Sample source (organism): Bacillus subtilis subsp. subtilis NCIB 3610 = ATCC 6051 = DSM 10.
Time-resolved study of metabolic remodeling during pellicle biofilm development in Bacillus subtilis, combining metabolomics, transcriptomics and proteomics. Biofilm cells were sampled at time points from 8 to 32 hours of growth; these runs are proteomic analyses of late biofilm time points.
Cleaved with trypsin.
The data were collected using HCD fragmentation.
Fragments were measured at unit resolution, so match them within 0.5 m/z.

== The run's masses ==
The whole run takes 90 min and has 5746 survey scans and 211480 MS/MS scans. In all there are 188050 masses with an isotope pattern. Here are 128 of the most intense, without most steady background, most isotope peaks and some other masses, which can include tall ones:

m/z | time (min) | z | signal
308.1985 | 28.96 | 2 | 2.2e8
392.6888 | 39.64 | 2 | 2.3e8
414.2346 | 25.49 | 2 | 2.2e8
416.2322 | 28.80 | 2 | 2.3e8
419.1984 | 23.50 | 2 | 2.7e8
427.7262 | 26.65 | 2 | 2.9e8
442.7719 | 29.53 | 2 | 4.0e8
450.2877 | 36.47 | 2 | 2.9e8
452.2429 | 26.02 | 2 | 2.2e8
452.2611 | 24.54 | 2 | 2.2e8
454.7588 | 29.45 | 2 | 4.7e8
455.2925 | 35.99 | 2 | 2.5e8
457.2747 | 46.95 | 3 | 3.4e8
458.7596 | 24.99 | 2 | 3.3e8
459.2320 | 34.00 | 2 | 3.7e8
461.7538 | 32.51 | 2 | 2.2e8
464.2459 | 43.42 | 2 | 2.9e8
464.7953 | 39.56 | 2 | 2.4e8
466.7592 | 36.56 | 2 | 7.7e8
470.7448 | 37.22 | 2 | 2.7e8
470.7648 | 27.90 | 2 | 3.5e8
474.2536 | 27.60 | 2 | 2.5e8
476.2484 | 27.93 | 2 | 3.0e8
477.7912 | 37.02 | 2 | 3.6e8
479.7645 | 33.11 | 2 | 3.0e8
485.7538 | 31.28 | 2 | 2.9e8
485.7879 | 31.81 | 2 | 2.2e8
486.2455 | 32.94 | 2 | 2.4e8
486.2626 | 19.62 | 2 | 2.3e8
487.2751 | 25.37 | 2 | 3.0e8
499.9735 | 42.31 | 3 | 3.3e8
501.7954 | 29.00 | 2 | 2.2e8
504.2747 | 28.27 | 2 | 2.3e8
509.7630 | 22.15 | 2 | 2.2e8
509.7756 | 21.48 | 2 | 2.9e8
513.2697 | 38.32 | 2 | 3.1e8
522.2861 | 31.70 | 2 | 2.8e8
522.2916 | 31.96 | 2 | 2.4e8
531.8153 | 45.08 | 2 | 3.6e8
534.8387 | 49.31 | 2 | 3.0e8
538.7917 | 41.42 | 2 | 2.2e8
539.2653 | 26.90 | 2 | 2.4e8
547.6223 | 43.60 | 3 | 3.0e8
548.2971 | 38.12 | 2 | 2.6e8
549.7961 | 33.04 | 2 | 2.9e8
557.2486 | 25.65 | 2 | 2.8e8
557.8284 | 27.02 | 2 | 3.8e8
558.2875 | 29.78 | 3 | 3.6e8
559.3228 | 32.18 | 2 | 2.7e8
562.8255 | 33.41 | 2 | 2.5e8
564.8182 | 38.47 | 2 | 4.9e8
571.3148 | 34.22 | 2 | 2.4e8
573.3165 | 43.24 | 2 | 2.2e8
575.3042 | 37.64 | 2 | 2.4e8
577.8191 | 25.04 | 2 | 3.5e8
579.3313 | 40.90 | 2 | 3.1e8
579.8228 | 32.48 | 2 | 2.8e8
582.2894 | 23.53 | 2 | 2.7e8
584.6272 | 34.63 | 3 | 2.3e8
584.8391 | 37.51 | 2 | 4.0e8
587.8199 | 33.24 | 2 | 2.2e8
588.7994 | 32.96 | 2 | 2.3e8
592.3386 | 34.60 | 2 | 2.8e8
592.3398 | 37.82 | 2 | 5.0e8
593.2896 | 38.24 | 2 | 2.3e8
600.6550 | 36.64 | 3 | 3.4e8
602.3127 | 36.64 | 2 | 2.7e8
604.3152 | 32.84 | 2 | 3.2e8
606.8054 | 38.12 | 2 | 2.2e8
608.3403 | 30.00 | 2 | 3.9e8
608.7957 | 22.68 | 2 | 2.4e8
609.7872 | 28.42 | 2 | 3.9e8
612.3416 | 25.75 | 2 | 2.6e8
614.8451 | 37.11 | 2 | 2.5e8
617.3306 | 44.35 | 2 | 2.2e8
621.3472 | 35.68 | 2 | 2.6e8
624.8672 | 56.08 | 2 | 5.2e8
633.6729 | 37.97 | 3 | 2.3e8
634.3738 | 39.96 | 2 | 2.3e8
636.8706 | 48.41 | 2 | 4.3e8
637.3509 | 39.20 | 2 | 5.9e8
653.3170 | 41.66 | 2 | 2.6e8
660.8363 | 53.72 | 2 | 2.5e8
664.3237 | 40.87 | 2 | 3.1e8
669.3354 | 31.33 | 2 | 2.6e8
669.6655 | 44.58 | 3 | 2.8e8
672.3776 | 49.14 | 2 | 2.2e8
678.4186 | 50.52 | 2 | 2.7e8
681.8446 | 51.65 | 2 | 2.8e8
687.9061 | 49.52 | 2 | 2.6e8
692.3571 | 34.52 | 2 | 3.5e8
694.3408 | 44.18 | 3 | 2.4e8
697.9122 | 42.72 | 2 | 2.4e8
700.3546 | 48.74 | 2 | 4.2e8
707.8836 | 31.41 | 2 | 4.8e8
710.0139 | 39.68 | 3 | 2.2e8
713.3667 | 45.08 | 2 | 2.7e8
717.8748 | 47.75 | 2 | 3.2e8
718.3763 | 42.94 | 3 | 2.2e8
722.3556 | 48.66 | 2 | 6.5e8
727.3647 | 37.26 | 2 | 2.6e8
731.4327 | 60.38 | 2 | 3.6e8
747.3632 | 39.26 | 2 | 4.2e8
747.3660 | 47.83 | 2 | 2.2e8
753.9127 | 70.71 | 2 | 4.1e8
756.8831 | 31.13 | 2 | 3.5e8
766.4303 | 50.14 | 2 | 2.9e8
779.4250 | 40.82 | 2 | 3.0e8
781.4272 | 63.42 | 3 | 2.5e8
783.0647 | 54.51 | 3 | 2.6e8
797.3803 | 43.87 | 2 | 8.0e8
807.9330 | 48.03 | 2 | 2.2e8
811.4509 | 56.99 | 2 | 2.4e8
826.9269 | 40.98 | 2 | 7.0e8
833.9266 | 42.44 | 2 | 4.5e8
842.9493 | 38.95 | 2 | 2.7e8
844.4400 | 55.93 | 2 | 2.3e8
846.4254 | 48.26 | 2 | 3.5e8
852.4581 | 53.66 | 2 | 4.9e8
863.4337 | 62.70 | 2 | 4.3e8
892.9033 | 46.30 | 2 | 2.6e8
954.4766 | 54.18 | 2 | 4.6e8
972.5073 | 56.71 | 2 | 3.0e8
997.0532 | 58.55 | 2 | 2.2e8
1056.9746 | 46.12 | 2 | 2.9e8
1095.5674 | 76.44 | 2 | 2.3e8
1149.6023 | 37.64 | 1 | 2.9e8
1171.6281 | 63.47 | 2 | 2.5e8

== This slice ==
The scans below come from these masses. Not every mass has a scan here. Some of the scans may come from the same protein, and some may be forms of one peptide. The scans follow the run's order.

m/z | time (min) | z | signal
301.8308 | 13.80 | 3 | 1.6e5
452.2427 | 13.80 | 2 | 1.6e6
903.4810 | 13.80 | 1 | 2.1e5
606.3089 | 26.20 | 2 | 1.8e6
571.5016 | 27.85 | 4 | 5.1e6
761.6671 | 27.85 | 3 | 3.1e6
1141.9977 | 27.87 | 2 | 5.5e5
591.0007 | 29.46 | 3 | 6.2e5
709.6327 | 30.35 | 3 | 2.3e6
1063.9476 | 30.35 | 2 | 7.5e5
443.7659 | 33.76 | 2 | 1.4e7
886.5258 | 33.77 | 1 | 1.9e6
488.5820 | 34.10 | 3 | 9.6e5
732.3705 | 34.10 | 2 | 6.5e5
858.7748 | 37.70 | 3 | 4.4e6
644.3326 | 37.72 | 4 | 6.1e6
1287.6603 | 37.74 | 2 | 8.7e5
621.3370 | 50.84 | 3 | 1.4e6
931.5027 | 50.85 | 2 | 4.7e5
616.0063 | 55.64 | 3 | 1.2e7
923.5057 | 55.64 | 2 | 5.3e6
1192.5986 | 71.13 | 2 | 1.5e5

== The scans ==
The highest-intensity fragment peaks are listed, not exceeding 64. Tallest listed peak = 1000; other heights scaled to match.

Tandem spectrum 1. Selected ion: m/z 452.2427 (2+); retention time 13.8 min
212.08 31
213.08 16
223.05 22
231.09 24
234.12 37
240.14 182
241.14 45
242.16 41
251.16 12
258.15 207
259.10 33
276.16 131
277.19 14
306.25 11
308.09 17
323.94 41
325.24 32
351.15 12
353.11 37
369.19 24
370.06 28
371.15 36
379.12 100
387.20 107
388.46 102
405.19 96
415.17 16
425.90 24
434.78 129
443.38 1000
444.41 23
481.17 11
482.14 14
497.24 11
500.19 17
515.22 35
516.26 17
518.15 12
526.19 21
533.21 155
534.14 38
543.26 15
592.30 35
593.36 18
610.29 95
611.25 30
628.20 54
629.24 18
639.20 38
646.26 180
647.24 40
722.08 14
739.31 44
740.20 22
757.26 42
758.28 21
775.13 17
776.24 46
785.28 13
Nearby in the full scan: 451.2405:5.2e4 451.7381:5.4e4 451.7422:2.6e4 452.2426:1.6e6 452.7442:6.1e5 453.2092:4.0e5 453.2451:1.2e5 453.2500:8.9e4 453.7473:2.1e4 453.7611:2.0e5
Peaks accounted for: 443.38 is p-H2O++, 258.15 is b2, 240.14 is b2-H2O, 646.26 is y5, 533.21 is y4, 276.16 is y2, 387.20 is y3-H2O, 405.19 is y3, 610.29 is b5-H2O, 739.31 is b6-H2O, 647.24 is y5 isotope, 534.14 is y4 isotope, 353.11 is b3-H2O, 371.15 is b3, 515.22 is y4-H2O
Best candidate: EQIKEEK
Estimated confidence: fairly confident, 85%
Alternatives: anything else - doubtful, 15%

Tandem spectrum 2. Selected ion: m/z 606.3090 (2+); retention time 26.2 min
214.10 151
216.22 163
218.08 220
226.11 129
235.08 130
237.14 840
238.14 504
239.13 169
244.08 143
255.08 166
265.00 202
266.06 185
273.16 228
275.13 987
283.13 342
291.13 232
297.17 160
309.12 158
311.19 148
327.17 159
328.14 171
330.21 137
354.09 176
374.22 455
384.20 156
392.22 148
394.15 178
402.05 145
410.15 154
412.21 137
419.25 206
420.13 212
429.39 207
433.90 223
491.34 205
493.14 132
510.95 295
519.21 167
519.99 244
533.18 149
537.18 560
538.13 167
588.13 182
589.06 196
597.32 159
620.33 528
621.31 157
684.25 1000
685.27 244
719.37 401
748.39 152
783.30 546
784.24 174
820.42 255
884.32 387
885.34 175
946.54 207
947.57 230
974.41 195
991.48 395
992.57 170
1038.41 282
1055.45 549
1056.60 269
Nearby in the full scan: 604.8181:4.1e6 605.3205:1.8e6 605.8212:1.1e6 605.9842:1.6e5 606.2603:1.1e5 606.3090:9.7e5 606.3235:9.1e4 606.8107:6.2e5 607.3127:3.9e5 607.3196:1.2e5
Peaks accounted for: 684.25 is y6, 275.13 is y3, 537.18 is y5, 1055.45 is y10, 783.30 is y7, 374.22 is y4, 884.32 is y8, 1038.41 is y10-NH3, 1056.60 is y10 isotope, 685.27 is y6 isotope, 218.08 is y2, 885.34 is y8 isotope, 784.24 is y7 isotope, 328.14 is b4, 538.13 is y5 isotope, 597.32 is p-H2O++, 214.10 is b3, 392.22 is y7++
Best candidate: GVGNTVM[Oxidation]YVGAK
Estimated confidence: confident, 99%

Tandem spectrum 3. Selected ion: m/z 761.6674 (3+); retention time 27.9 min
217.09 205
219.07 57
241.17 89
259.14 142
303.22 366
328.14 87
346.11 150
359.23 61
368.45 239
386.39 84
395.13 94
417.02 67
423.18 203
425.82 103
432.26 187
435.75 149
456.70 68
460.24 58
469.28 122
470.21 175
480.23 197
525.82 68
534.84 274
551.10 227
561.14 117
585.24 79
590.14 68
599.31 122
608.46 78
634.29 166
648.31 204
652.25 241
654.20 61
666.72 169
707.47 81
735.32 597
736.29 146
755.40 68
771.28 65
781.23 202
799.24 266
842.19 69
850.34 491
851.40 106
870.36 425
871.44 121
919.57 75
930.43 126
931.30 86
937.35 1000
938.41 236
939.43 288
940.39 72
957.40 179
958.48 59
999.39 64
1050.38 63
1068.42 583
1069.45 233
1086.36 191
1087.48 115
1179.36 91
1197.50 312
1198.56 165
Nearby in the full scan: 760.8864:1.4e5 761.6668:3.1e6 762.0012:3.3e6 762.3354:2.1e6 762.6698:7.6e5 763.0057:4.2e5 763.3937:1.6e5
Peaks accounted for: 937.35 is y8, 735.32 is y6, 1068.42 is y9, 850.34 is y7, 870.36 is b9, 303.22 is y2, 1197.50 is y10, 939.43 is b10-H2O, 534.84 is y9++ or b11-H2O++, 799.24 is b8, 652.25 is b7, 938.41 is y8 isotope, 1069.45 is y9 isotope, 551.10 is b6, 648.31 is y5, 423.18 is b4, 781.23 is b8-H2O, 480.23 is b5, 1086.36 is b11, 432.26 is y3, 957.40 is b10, 470.21 is b10-H2O++, 666.72 is y18+++, 634.29 is b7-H2O, 1198.56 is y10 isotope, 435.75 is b9++, 736.29 is y6 isotope, 469.28 is y8++, 599.31 is y10++ or b12-H2O++, 871.44 is b9 isotope, 561.14 is y4, 1087.48 is b11 isotope, 851.40 is y7 isotope, 425.82 is y7++, 395.13 is a4, 707.47 is y12++, 608.46 is b12++, 940.39 is b10-H2O isotope, 590.14 is y10-H2O++, 771.28 is a8, 999.39 is y18++, 1050.38 is y9-H2O, 958.48 is b10 isotope
Best candidate: DGIHGATFASEEMSDSSEEKR
Estimated confidence: confident, 99%

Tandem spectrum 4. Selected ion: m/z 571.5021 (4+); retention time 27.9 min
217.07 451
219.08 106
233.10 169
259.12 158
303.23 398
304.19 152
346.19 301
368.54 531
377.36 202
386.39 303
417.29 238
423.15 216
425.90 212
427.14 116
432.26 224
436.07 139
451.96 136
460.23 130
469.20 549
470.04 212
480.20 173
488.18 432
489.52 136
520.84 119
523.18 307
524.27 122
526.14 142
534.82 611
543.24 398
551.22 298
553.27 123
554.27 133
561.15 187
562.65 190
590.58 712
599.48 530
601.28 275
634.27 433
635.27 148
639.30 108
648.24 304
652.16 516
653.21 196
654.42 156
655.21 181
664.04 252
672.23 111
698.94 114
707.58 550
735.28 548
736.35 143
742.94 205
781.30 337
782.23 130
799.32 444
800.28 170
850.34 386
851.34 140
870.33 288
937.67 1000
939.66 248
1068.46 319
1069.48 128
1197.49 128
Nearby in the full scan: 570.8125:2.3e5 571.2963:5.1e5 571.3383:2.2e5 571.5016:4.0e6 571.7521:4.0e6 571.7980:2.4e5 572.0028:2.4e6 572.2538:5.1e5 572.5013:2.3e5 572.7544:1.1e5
The same neutral mass as scan 3, in a different charge state and at about the same time. The peaks in common include that scan's y5, y6, y7, y7++, y8++, y9, y10 and y12++.
Peaks accounted for: 534.82 is y9++ or b11-H2O++, 707.58 is y12++, 469.20 is y8++, 735.28 is y6, 599.48 is y10++, 652.16 is b7, 799.32 is b8, 634.27 is b7-H2O, 303.23 is y2, 850.34 is y7, 781.30 is b8-H2O, 1068.46 is y9, 648.24 is y5, 551.22 is b6, 870.33 is b9, 664.04 is y11++, 432.26 is y3, 423.15 is b4, 425.90 is y7++, 742.94 is y13++, 653.21 is b7 isotope, 561.15 is y4, 480.20 is b5, 800.28 is b8 isotope, 635.27 is b7-H2O isotope, 736.35 is y6 isotope, 851.34 is y7 isotope, 782.23 is b8-H2O isotope, 1069.48 is y9 isotope, 1197.49 is y10
Best candidate: DGIHGATFASEEMSDSSEEKR
Estimated confidence: confident, 99%

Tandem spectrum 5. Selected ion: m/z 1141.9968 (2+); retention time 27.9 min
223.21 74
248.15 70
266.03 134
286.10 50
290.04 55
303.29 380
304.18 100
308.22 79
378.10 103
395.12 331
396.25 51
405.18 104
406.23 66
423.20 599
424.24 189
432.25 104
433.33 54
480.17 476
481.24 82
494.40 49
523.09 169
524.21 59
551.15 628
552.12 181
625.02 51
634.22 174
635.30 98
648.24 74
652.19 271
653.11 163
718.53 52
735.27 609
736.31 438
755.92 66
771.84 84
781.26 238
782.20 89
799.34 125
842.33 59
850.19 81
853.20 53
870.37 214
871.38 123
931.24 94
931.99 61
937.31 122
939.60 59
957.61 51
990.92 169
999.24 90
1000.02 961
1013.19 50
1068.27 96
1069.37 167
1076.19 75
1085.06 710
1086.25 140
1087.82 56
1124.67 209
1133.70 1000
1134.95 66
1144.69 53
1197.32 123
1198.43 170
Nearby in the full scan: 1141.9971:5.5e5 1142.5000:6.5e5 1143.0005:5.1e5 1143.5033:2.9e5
The same neutral mass as scan 4, at another charge and at about the same time. Recurring here: that scan's b9, y2, y3, y5, y6, y7, y9 and y10.
Peaks accounted for: 551.15 is b6, 735.27 is y6, 423.20 is b4, 480.17 is b5, 303.29 is y2, 395.12 is a4, 652.19 is b7, 781.26 is b8-H2O, 870.37 is b9, 424.24 is b4 isotope, 552.12 is b6 isotope, 634.22 is b7-H2O, 523.09 is a6, 799.34 is b8, 871.38 is b9 isotope, 1197.32 is y10, 937.31 is y8, 405.18 is b4-H2O, 432.25 is y3, 1068.27 is y9, 931.24 is y17++, 782.20 is b8-H2O isotope, 481.24 is b5 isotope, 850.19 is y7, 648.24 is y5, 842.33 is a9, 957.61 is b10
Best candidate: DGIHGATFASEEMSDSSEEKR
Estimated confidence: confident, 99%

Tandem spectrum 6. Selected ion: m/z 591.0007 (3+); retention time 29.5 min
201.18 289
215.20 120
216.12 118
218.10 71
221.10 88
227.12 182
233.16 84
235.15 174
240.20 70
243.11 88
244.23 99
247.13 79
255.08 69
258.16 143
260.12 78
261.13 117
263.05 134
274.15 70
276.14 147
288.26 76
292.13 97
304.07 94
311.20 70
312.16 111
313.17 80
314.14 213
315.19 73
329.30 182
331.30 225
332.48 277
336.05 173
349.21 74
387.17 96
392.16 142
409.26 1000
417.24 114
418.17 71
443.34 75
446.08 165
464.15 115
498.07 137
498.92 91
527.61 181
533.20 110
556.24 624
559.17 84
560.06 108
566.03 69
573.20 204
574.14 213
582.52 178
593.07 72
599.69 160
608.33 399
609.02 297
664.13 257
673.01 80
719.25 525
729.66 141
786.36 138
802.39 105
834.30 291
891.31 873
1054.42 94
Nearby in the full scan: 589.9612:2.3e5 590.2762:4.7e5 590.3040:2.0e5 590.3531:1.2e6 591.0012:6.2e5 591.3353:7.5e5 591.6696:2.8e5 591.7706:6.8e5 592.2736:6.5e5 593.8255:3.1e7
Peaks accounted for: 409.26 is b4-H2O, 556.24 is b5, 608.33 is y10++, 201.18 is b2, 314.14 is b3, 276.14 is y2, 729.66 is y12++, 786.36 is y13++, 533.20 is y4, 560.06 is y9++, 387.17 is y3-H2O, 673.01 is y11++
Best candidate: SLLLEPSKEQIKEEK
Estimated confidence: confident, 99%

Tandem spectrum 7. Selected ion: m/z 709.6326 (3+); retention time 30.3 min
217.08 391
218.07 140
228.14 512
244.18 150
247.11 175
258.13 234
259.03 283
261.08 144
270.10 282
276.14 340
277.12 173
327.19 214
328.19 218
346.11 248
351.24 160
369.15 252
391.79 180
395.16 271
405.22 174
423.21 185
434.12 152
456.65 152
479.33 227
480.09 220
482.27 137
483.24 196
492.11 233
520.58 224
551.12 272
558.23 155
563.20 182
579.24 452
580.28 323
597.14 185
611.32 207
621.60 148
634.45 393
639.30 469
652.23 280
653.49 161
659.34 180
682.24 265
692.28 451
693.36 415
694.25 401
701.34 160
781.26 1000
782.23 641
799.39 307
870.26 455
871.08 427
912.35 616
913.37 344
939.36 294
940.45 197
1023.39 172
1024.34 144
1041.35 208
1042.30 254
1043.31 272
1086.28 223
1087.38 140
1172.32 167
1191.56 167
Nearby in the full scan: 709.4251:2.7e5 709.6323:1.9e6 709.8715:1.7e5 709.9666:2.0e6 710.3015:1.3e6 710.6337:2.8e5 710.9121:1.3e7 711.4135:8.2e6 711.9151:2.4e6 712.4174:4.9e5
Against scan 5, the neutral mass is about 156.10 Da lighter. Recurring here: scan 5's b4, b6, b7, b8 and b9. Shifted by that mass: scan 5's y3 to 276.14 (y2 here), y5 to 492.11 (y4 here), y6 to 579.24 (y5 here), y7 to 694.25 (y6 here), y8 to 781.26 (y7 here).
Peaks accounted for: 781.26 is y7, 782.23 is y7 isotope, 912.35 is y8, 870.26 is b9, 579.24 is y5, 694.25 is y6, 913.37 is y8 isotope, 276.14 is y2, 799.39 is b8, 939.36 is b10-H2O, 652.23 is b7, 551.12 is b6, 395.16 is a4, 258.13 is a3 or y2-H2O, 492.11 is y4, 479.33 is b10++, 1041.35 is y9, 940.45 is b10-H2O isotope, 423.21 is b4, 405.22 is y3, 1023.39 is y9-H2O, 456.65 is y8++
Best candidate: DGIHGATFASEEMSDSSEEK
Estimated confidence: confident, 99%

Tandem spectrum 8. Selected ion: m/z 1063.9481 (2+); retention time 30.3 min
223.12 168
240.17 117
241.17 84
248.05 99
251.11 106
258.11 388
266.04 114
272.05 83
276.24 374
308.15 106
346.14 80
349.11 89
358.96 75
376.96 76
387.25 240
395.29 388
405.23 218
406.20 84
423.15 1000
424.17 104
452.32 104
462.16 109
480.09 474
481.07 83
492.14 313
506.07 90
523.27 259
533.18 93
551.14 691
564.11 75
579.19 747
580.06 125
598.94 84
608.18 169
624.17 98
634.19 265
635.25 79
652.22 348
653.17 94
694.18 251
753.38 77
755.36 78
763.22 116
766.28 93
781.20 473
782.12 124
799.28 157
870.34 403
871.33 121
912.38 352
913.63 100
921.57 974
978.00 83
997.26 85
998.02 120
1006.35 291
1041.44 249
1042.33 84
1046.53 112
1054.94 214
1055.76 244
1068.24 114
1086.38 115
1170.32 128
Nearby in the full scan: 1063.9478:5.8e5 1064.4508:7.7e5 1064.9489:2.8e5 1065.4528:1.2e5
The same neutral mass as scan 7, in a different charge state and at about the same time. Recurring here: that scan's b9, y2, y4, y5, y6, y7, y8 and y9.
Peaks accounted for: 423.15 is b4, 921.57 is y17++, 579.19 is y5, 551.14 is b6, 480.09 is b5, 781.20 is y7, 870.34 is b9, 258.11 is a3, 276.24 is y2, 912.38 is y8, 652.22 is b7, 492.14 is y4, 1006.35 is y19++, 634.19 is b7-H2O, 523.27 is a6, 694.18 is y6, 1041.44 is y9, 405.23 is y3 or b4-H2O, 1054.94 is p-H2O++, 799.28 is b8, 1170.32 is y10, 580.06 is y5 isotope, 782.12 is y7 isotope, 871.33 is b9 isotope, 763.22 is y7-H2O, 1086.38 is b11, 462.16 is b5-H2O, 424.17 is b4 isotope, 624.17 is a7, 653.17 is b7 isotope, 533.18 is b6-H2O, 1042.33 is y9 isotope, 481.07 is b5 isotope, 978.00 is y18++
Best candidate: DGIHGATFASEEMSDSSEEK
Estimated confidence: confident, 99%

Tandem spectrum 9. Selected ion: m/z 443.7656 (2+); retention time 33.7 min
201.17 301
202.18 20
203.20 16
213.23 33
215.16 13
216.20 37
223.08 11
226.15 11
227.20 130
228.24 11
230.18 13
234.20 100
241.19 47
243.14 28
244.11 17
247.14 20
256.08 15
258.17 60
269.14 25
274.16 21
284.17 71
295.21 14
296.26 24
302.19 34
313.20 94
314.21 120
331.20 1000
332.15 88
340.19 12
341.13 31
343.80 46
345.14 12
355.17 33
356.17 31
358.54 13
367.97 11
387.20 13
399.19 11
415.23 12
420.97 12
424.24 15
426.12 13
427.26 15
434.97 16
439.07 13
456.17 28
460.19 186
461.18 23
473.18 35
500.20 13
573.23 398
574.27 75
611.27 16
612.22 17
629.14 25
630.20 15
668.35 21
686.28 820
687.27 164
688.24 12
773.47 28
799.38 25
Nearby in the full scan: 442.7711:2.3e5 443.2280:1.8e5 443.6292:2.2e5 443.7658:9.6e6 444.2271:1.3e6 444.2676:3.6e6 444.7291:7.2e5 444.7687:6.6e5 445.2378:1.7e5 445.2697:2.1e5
Against scan 6, this peptide measures about 884.46 Da lighter. Recurring here: that scan's b2 and b3. Moved by the same mass, divided by the ion's charge: that scan's y13++ to 343.80 (y6++ here).
Peaks accounted for: 331.20 is y3, 686.28 is y6, 573.23 is y5, 201.17 is b2, 460.19 is y4, 687.27 is y6 isotope, 314.21 is b3, 234.20 is y2, 313.20 is y3-H2O, 574.27 is y5 isotope, 343.80 is y6++, 216.20 is y2-H2O, 296.26 is b3-H2O, 461.18 is y4 isotope, 668.35 is y6-H2O
Best candidate: SLLLEPSK
Estimated confidence: confident, 99%

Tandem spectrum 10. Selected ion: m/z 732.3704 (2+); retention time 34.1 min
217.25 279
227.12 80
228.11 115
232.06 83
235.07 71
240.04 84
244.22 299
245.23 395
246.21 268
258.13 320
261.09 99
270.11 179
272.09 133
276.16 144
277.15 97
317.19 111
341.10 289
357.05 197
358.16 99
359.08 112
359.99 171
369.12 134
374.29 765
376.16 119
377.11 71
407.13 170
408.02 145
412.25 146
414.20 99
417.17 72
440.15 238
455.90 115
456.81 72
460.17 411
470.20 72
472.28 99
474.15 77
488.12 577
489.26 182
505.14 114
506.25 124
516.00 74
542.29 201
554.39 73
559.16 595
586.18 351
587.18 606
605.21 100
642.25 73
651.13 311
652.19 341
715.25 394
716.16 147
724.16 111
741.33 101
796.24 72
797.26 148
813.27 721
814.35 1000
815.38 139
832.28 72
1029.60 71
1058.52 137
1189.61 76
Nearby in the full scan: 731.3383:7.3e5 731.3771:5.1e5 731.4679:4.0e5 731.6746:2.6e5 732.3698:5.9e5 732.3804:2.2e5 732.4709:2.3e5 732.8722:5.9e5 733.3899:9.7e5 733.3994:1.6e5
Peaks accounted for: 813.27 is b8, 651.13 is y5, 244.22 is b2, 542.29 is b5, 407.13 is y3, 412.25 is y7++, 276.16 is y2, 455.90 is b9++, 414.20 is b4, 227.12 is b2-NH3, 554.39 is y4, 796.24 is b8-NH3, 1029.60 is a10
Best candidate: RSAVQVGDPFMEK
Estimated confidence: confident, 99%

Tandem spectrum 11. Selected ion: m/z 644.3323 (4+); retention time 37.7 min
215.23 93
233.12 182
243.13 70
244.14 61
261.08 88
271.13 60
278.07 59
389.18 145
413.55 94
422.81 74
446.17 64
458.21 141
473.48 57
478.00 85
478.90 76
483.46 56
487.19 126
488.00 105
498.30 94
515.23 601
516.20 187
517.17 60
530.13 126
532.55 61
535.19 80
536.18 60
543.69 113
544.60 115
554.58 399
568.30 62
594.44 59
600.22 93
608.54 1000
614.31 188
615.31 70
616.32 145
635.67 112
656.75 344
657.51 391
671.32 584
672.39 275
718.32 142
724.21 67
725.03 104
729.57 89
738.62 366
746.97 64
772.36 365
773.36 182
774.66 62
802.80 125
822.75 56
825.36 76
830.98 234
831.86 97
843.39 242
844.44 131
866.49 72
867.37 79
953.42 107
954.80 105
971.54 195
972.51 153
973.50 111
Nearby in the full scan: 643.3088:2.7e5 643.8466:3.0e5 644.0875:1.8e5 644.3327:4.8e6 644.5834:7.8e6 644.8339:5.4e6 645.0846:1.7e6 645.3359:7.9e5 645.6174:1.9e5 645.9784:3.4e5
Peaks accounted for: 608.54 is b11++, 515.23 is y5, 671.32 is y7, 554.58 is b15+++, 738.62 is b13++, 772.36 is y8, 656.75 is b12++, 672.39 is y7 isotope, 843.39 is y9, 830.98 is b15++, 971.54 is y11, 614.31 is y6, 516.20 is y5 isotope, 773.36 is y8 isotope, 972.51 is y11 isotope, 718.32 is b6, 458.21 is y4, 844.44 is y9 isotope, 487.19 is b9++, 802.80 is b14++, 543.69 is b10++, 953.42 is y11-H2O, 825.36 is y9-H2O, 866.49 is b16++, 243.13 is b2, 615.31 is y6 isotope, 271.13 is y2-NH3
Best candidate: IESHNHPSALEPYQGAATGVGGIIR
Estimated confidence: confident, 99%

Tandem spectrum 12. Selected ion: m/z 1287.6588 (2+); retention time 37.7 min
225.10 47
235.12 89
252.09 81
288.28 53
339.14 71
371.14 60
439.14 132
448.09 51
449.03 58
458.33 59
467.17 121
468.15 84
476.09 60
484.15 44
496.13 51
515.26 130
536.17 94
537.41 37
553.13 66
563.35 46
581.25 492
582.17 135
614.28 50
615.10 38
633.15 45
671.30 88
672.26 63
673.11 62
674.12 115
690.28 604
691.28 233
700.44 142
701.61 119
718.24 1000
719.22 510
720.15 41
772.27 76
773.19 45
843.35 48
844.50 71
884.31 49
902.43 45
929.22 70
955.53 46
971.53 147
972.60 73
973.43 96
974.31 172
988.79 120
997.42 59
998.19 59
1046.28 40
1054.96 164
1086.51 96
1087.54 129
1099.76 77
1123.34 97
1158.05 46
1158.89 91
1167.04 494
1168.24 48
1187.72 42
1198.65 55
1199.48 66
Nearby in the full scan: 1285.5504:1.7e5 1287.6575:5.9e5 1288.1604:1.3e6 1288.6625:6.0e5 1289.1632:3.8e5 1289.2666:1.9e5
Same neutral mass as scan 11, at another charge and at about the same time. Shared peaks include scan 11's b6, y4, y5, y6, y7, y9 and y11.
Peaks accounted for: 718.24 is b6, 690.28 is a6, 719.22 is b6 isotope, 1167.04 is y23++, 581.25 is b5, 971.53 is y11, 582.17 is b5 isotope, 439.14 is a4, 515.26 is y5, 1087.54 is b22++, 467.17 is b4, 1123.34 is y22++, 973.43 is b9, 1086.51 is b10, 671.30 is y7, 972.60 is y11 isotope, 458.33 is y4, 1198.65 is b11-NH3, 288.28 is y2, 614.28 is y6, 884.31 is b8-H2O, 843.35 is y9, 225.10 is b2-H2O, 955.53 is b9-H2O, 563.35 is b5-H2O, 902.43 is b8
Best candidate: IESHNHPSALEPYQGAATGVGGIIR
Estimated confidence: confident, 99%

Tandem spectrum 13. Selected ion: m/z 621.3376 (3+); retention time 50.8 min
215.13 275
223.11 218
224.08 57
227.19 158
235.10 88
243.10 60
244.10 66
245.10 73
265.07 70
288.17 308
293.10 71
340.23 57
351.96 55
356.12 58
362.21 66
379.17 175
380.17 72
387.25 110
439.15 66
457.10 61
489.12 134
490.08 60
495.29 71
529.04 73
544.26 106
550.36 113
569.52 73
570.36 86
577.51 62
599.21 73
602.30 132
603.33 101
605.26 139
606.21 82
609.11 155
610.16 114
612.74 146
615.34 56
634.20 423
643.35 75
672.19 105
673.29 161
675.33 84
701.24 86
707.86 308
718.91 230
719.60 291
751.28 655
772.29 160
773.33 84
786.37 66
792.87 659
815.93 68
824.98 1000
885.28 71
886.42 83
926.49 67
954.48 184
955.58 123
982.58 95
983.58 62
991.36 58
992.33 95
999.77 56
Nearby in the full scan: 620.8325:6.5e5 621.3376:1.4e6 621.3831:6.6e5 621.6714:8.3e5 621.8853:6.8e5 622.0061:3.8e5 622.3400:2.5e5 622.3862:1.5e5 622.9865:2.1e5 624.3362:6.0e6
Peaks accounted for: 751.28 is y14++, 634.20 is y12++, 288.17 is y2, 707.86 is y13++, 215.13 is b2, 772.29 is y7, 605.26 is y11++, 489.12 is y4 or b9++, 602.30 is y5, 982.58 is y9, 701.24 is y6, 773.33 is y7 isotope, 245.10 is y4++, 362.21 is b3, 983.58 is y9 isotope
Best candidate: DVFSM[Oxidation]GARPIAVLNSLR
Estimated confidence: confident, 99%

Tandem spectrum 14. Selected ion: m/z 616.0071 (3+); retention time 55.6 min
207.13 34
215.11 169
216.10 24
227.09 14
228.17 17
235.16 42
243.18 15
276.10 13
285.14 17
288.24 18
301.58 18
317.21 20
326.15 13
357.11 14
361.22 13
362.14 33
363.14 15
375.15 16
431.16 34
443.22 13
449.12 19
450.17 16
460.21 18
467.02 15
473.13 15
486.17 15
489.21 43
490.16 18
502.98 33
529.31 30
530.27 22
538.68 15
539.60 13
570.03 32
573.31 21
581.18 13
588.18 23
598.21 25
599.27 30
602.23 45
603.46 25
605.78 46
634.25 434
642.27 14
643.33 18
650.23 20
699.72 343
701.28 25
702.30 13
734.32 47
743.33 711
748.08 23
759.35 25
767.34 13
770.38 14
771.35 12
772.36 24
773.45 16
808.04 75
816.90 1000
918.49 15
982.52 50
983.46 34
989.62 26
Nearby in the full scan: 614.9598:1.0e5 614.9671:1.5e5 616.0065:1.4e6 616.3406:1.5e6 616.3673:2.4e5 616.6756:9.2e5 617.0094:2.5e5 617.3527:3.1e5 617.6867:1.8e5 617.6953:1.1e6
Against scan 13, this peptide measures about 15.99 Da lighter. Shared peaks include that scan's b2, b3, y5, y6, y7, y9 and y12++. Moved by the same mass, divided by the ion's charge: scan 13's y13++ to 699.72, y14++ to 743.33.
Peaks accounted for: 816.90 is y15++, 743.33 is y14++, 634.25 is y12++, 699.72 is y13++, 215.11 is b2, 982.52 is y9, 602.23 is y5, 489.21 is y4, 983.46 is y9 isotope, 431.16 is b4-H2O, 362.14 is b3, 570.03 is y10++, 701.28 is y6, 772.36 is y7, 573.31 is b11++, 490.16 is y4 isotope, 702.30 is y6 isotope
Best candidate: DVFSMGARPIAVLNSLR
Estimated confidence: confident, 99%

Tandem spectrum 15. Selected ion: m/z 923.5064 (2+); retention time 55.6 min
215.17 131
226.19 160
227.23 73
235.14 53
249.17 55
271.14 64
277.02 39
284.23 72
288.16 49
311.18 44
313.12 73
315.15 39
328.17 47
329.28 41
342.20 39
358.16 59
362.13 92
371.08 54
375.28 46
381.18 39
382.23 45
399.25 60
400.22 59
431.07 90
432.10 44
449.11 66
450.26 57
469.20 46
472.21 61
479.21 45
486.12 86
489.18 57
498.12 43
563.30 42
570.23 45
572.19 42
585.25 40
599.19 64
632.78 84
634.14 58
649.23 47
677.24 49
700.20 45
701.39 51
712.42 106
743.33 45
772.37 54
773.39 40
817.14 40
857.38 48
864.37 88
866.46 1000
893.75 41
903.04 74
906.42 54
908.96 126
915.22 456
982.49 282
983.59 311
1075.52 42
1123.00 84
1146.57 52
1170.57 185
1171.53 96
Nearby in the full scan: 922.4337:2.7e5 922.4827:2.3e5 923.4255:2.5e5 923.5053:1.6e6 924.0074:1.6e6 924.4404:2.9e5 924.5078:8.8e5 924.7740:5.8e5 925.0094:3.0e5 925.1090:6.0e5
Same neutral mass as scan 14, in a different charge state and at about the same time. The peaks in common include scan 14's b2, b3, y4, y6, y7 and y9.
Peaks accounted for: 866.46 is y16++, 982.49 is y9, 215.17 is b2, 362.13 is b3, 431.07 is b4-H2O, 864.37 is b8, 449.11 is b4, 271.14 is y2-NH3, 358.16 is y3-NH3, 489.18 is y4, 772.37 is y7, 701.39 is y6, 288.16 is y2, 375.28 is y3, 585.25 is y5-NH3
Best candidate: DVFSMGARPIAVLNSLR
Estimated confidence: confident, 99%

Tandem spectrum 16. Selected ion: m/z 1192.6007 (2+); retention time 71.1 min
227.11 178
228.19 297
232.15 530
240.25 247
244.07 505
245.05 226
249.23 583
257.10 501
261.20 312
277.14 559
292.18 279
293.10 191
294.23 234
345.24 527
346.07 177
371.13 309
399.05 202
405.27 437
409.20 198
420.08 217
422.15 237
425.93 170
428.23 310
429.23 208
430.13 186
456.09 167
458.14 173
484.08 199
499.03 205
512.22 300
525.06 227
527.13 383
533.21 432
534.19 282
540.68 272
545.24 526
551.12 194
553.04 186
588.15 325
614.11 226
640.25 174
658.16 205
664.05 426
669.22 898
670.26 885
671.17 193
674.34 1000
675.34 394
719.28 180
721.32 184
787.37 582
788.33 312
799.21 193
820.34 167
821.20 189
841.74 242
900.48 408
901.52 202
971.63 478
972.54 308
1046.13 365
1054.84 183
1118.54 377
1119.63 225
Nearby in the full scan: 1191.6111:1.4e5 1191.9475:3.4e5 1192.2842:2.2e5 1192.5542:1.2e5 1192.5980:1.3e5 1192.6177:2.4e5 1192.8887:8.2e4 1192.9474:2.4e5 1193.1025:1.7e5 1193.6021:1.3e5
Peaks accounted for: 674.34 is y6, 249.23 is a2, 787.37 is y7, 277.14 is b2, 232.15 is y2, 345.24 is y3, 545.24 is y5, 971.63 is y9, 405.27 is b3, 533.21 is b4, 664.05 is b5, 900.48 is y8, 675.34 is y6 isotope, 1118.54 is y10, 788.33 is y7 isotope, 972.54 is y9 isotope, 1119.63 is y10 isotope, 901.52 is y8 isotope, 721.32 is b6, 458.14 is y4, 820.34 is b7
Best candidate: LYQQMGVSDDEFALIESILGR
Estimated confidence: confident, 99%

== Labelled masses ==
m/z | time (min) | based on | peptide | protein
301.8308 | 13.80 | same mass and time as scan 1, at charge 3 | EQIKEEK | purL
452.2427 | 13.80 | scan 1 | EQIKEEK | purL
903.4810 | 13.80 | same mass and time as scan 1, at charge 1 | EQIKEEK | purL
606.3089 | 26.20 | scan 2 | GVGNTVM[Oxidation]YVGAK | purL
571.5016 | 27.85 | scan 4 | DGIHGATFASEEMSDSSEEKR | purL
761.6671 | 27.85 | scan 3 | DGIHGATFASEEMSDSSEEKR | purL
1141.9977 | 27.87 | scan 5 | DGIHGATFASEEMSDSSEEKR | purL
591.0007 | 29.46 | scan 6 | SLLLEPSKEQIKEEK | purL
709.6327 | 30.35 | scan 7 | DGIHGATFASEEMSDSSEEK | purL
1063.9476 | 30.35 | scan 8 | DGIHGATFASEEMSDSSEEK | purL
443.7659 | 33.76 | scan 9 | SLLLEPSK | purL
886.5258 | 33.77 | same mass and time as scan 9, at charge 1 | SLLLEPSK | purL
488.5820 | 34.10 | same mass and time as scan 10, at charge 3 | RSAVQVGDPFMEK | purL
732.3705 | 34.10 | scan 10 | RSAVQVGDPFMEK | purL
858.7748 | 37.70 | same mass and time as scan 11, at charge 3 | IESHNHPSALEPYQGAATGVGGIIR | purL
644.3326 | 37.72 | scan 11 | IESHNHPSALEPYQGAATGVGGIIR | purL
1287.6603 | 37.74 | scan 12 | IESHNHPSALEPYQGAATGVGGIIR | purL
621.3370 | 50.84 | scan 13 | DVFSM[Oxidation]GARPIAVLNSLR | purL
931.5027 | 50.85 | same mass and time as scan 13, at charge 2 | DVFSM[Oxidation]GARPIAVLNSLR | purL
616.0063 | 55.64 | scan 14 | DVFSMGARPIAVLNSLR | purL
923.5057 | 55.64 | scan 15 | DVFSMGARPIAVLNSLR | purL
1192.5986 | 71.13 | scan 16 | LYQQMGVSDDEFALIESILGR | purL

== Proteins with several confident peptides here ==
- Scans 1, 2, 3, 4, 5, 6, 7, 8, 9, 10, 11, 12, 13, 14, 15 and 16: 10 peptides of Phosphoribosylformylglycinamidine synthase subunit PurL (purL, P12042). These scans cover residues 2-37, 97-138, 206-217 and 221-253 of its 742 residues.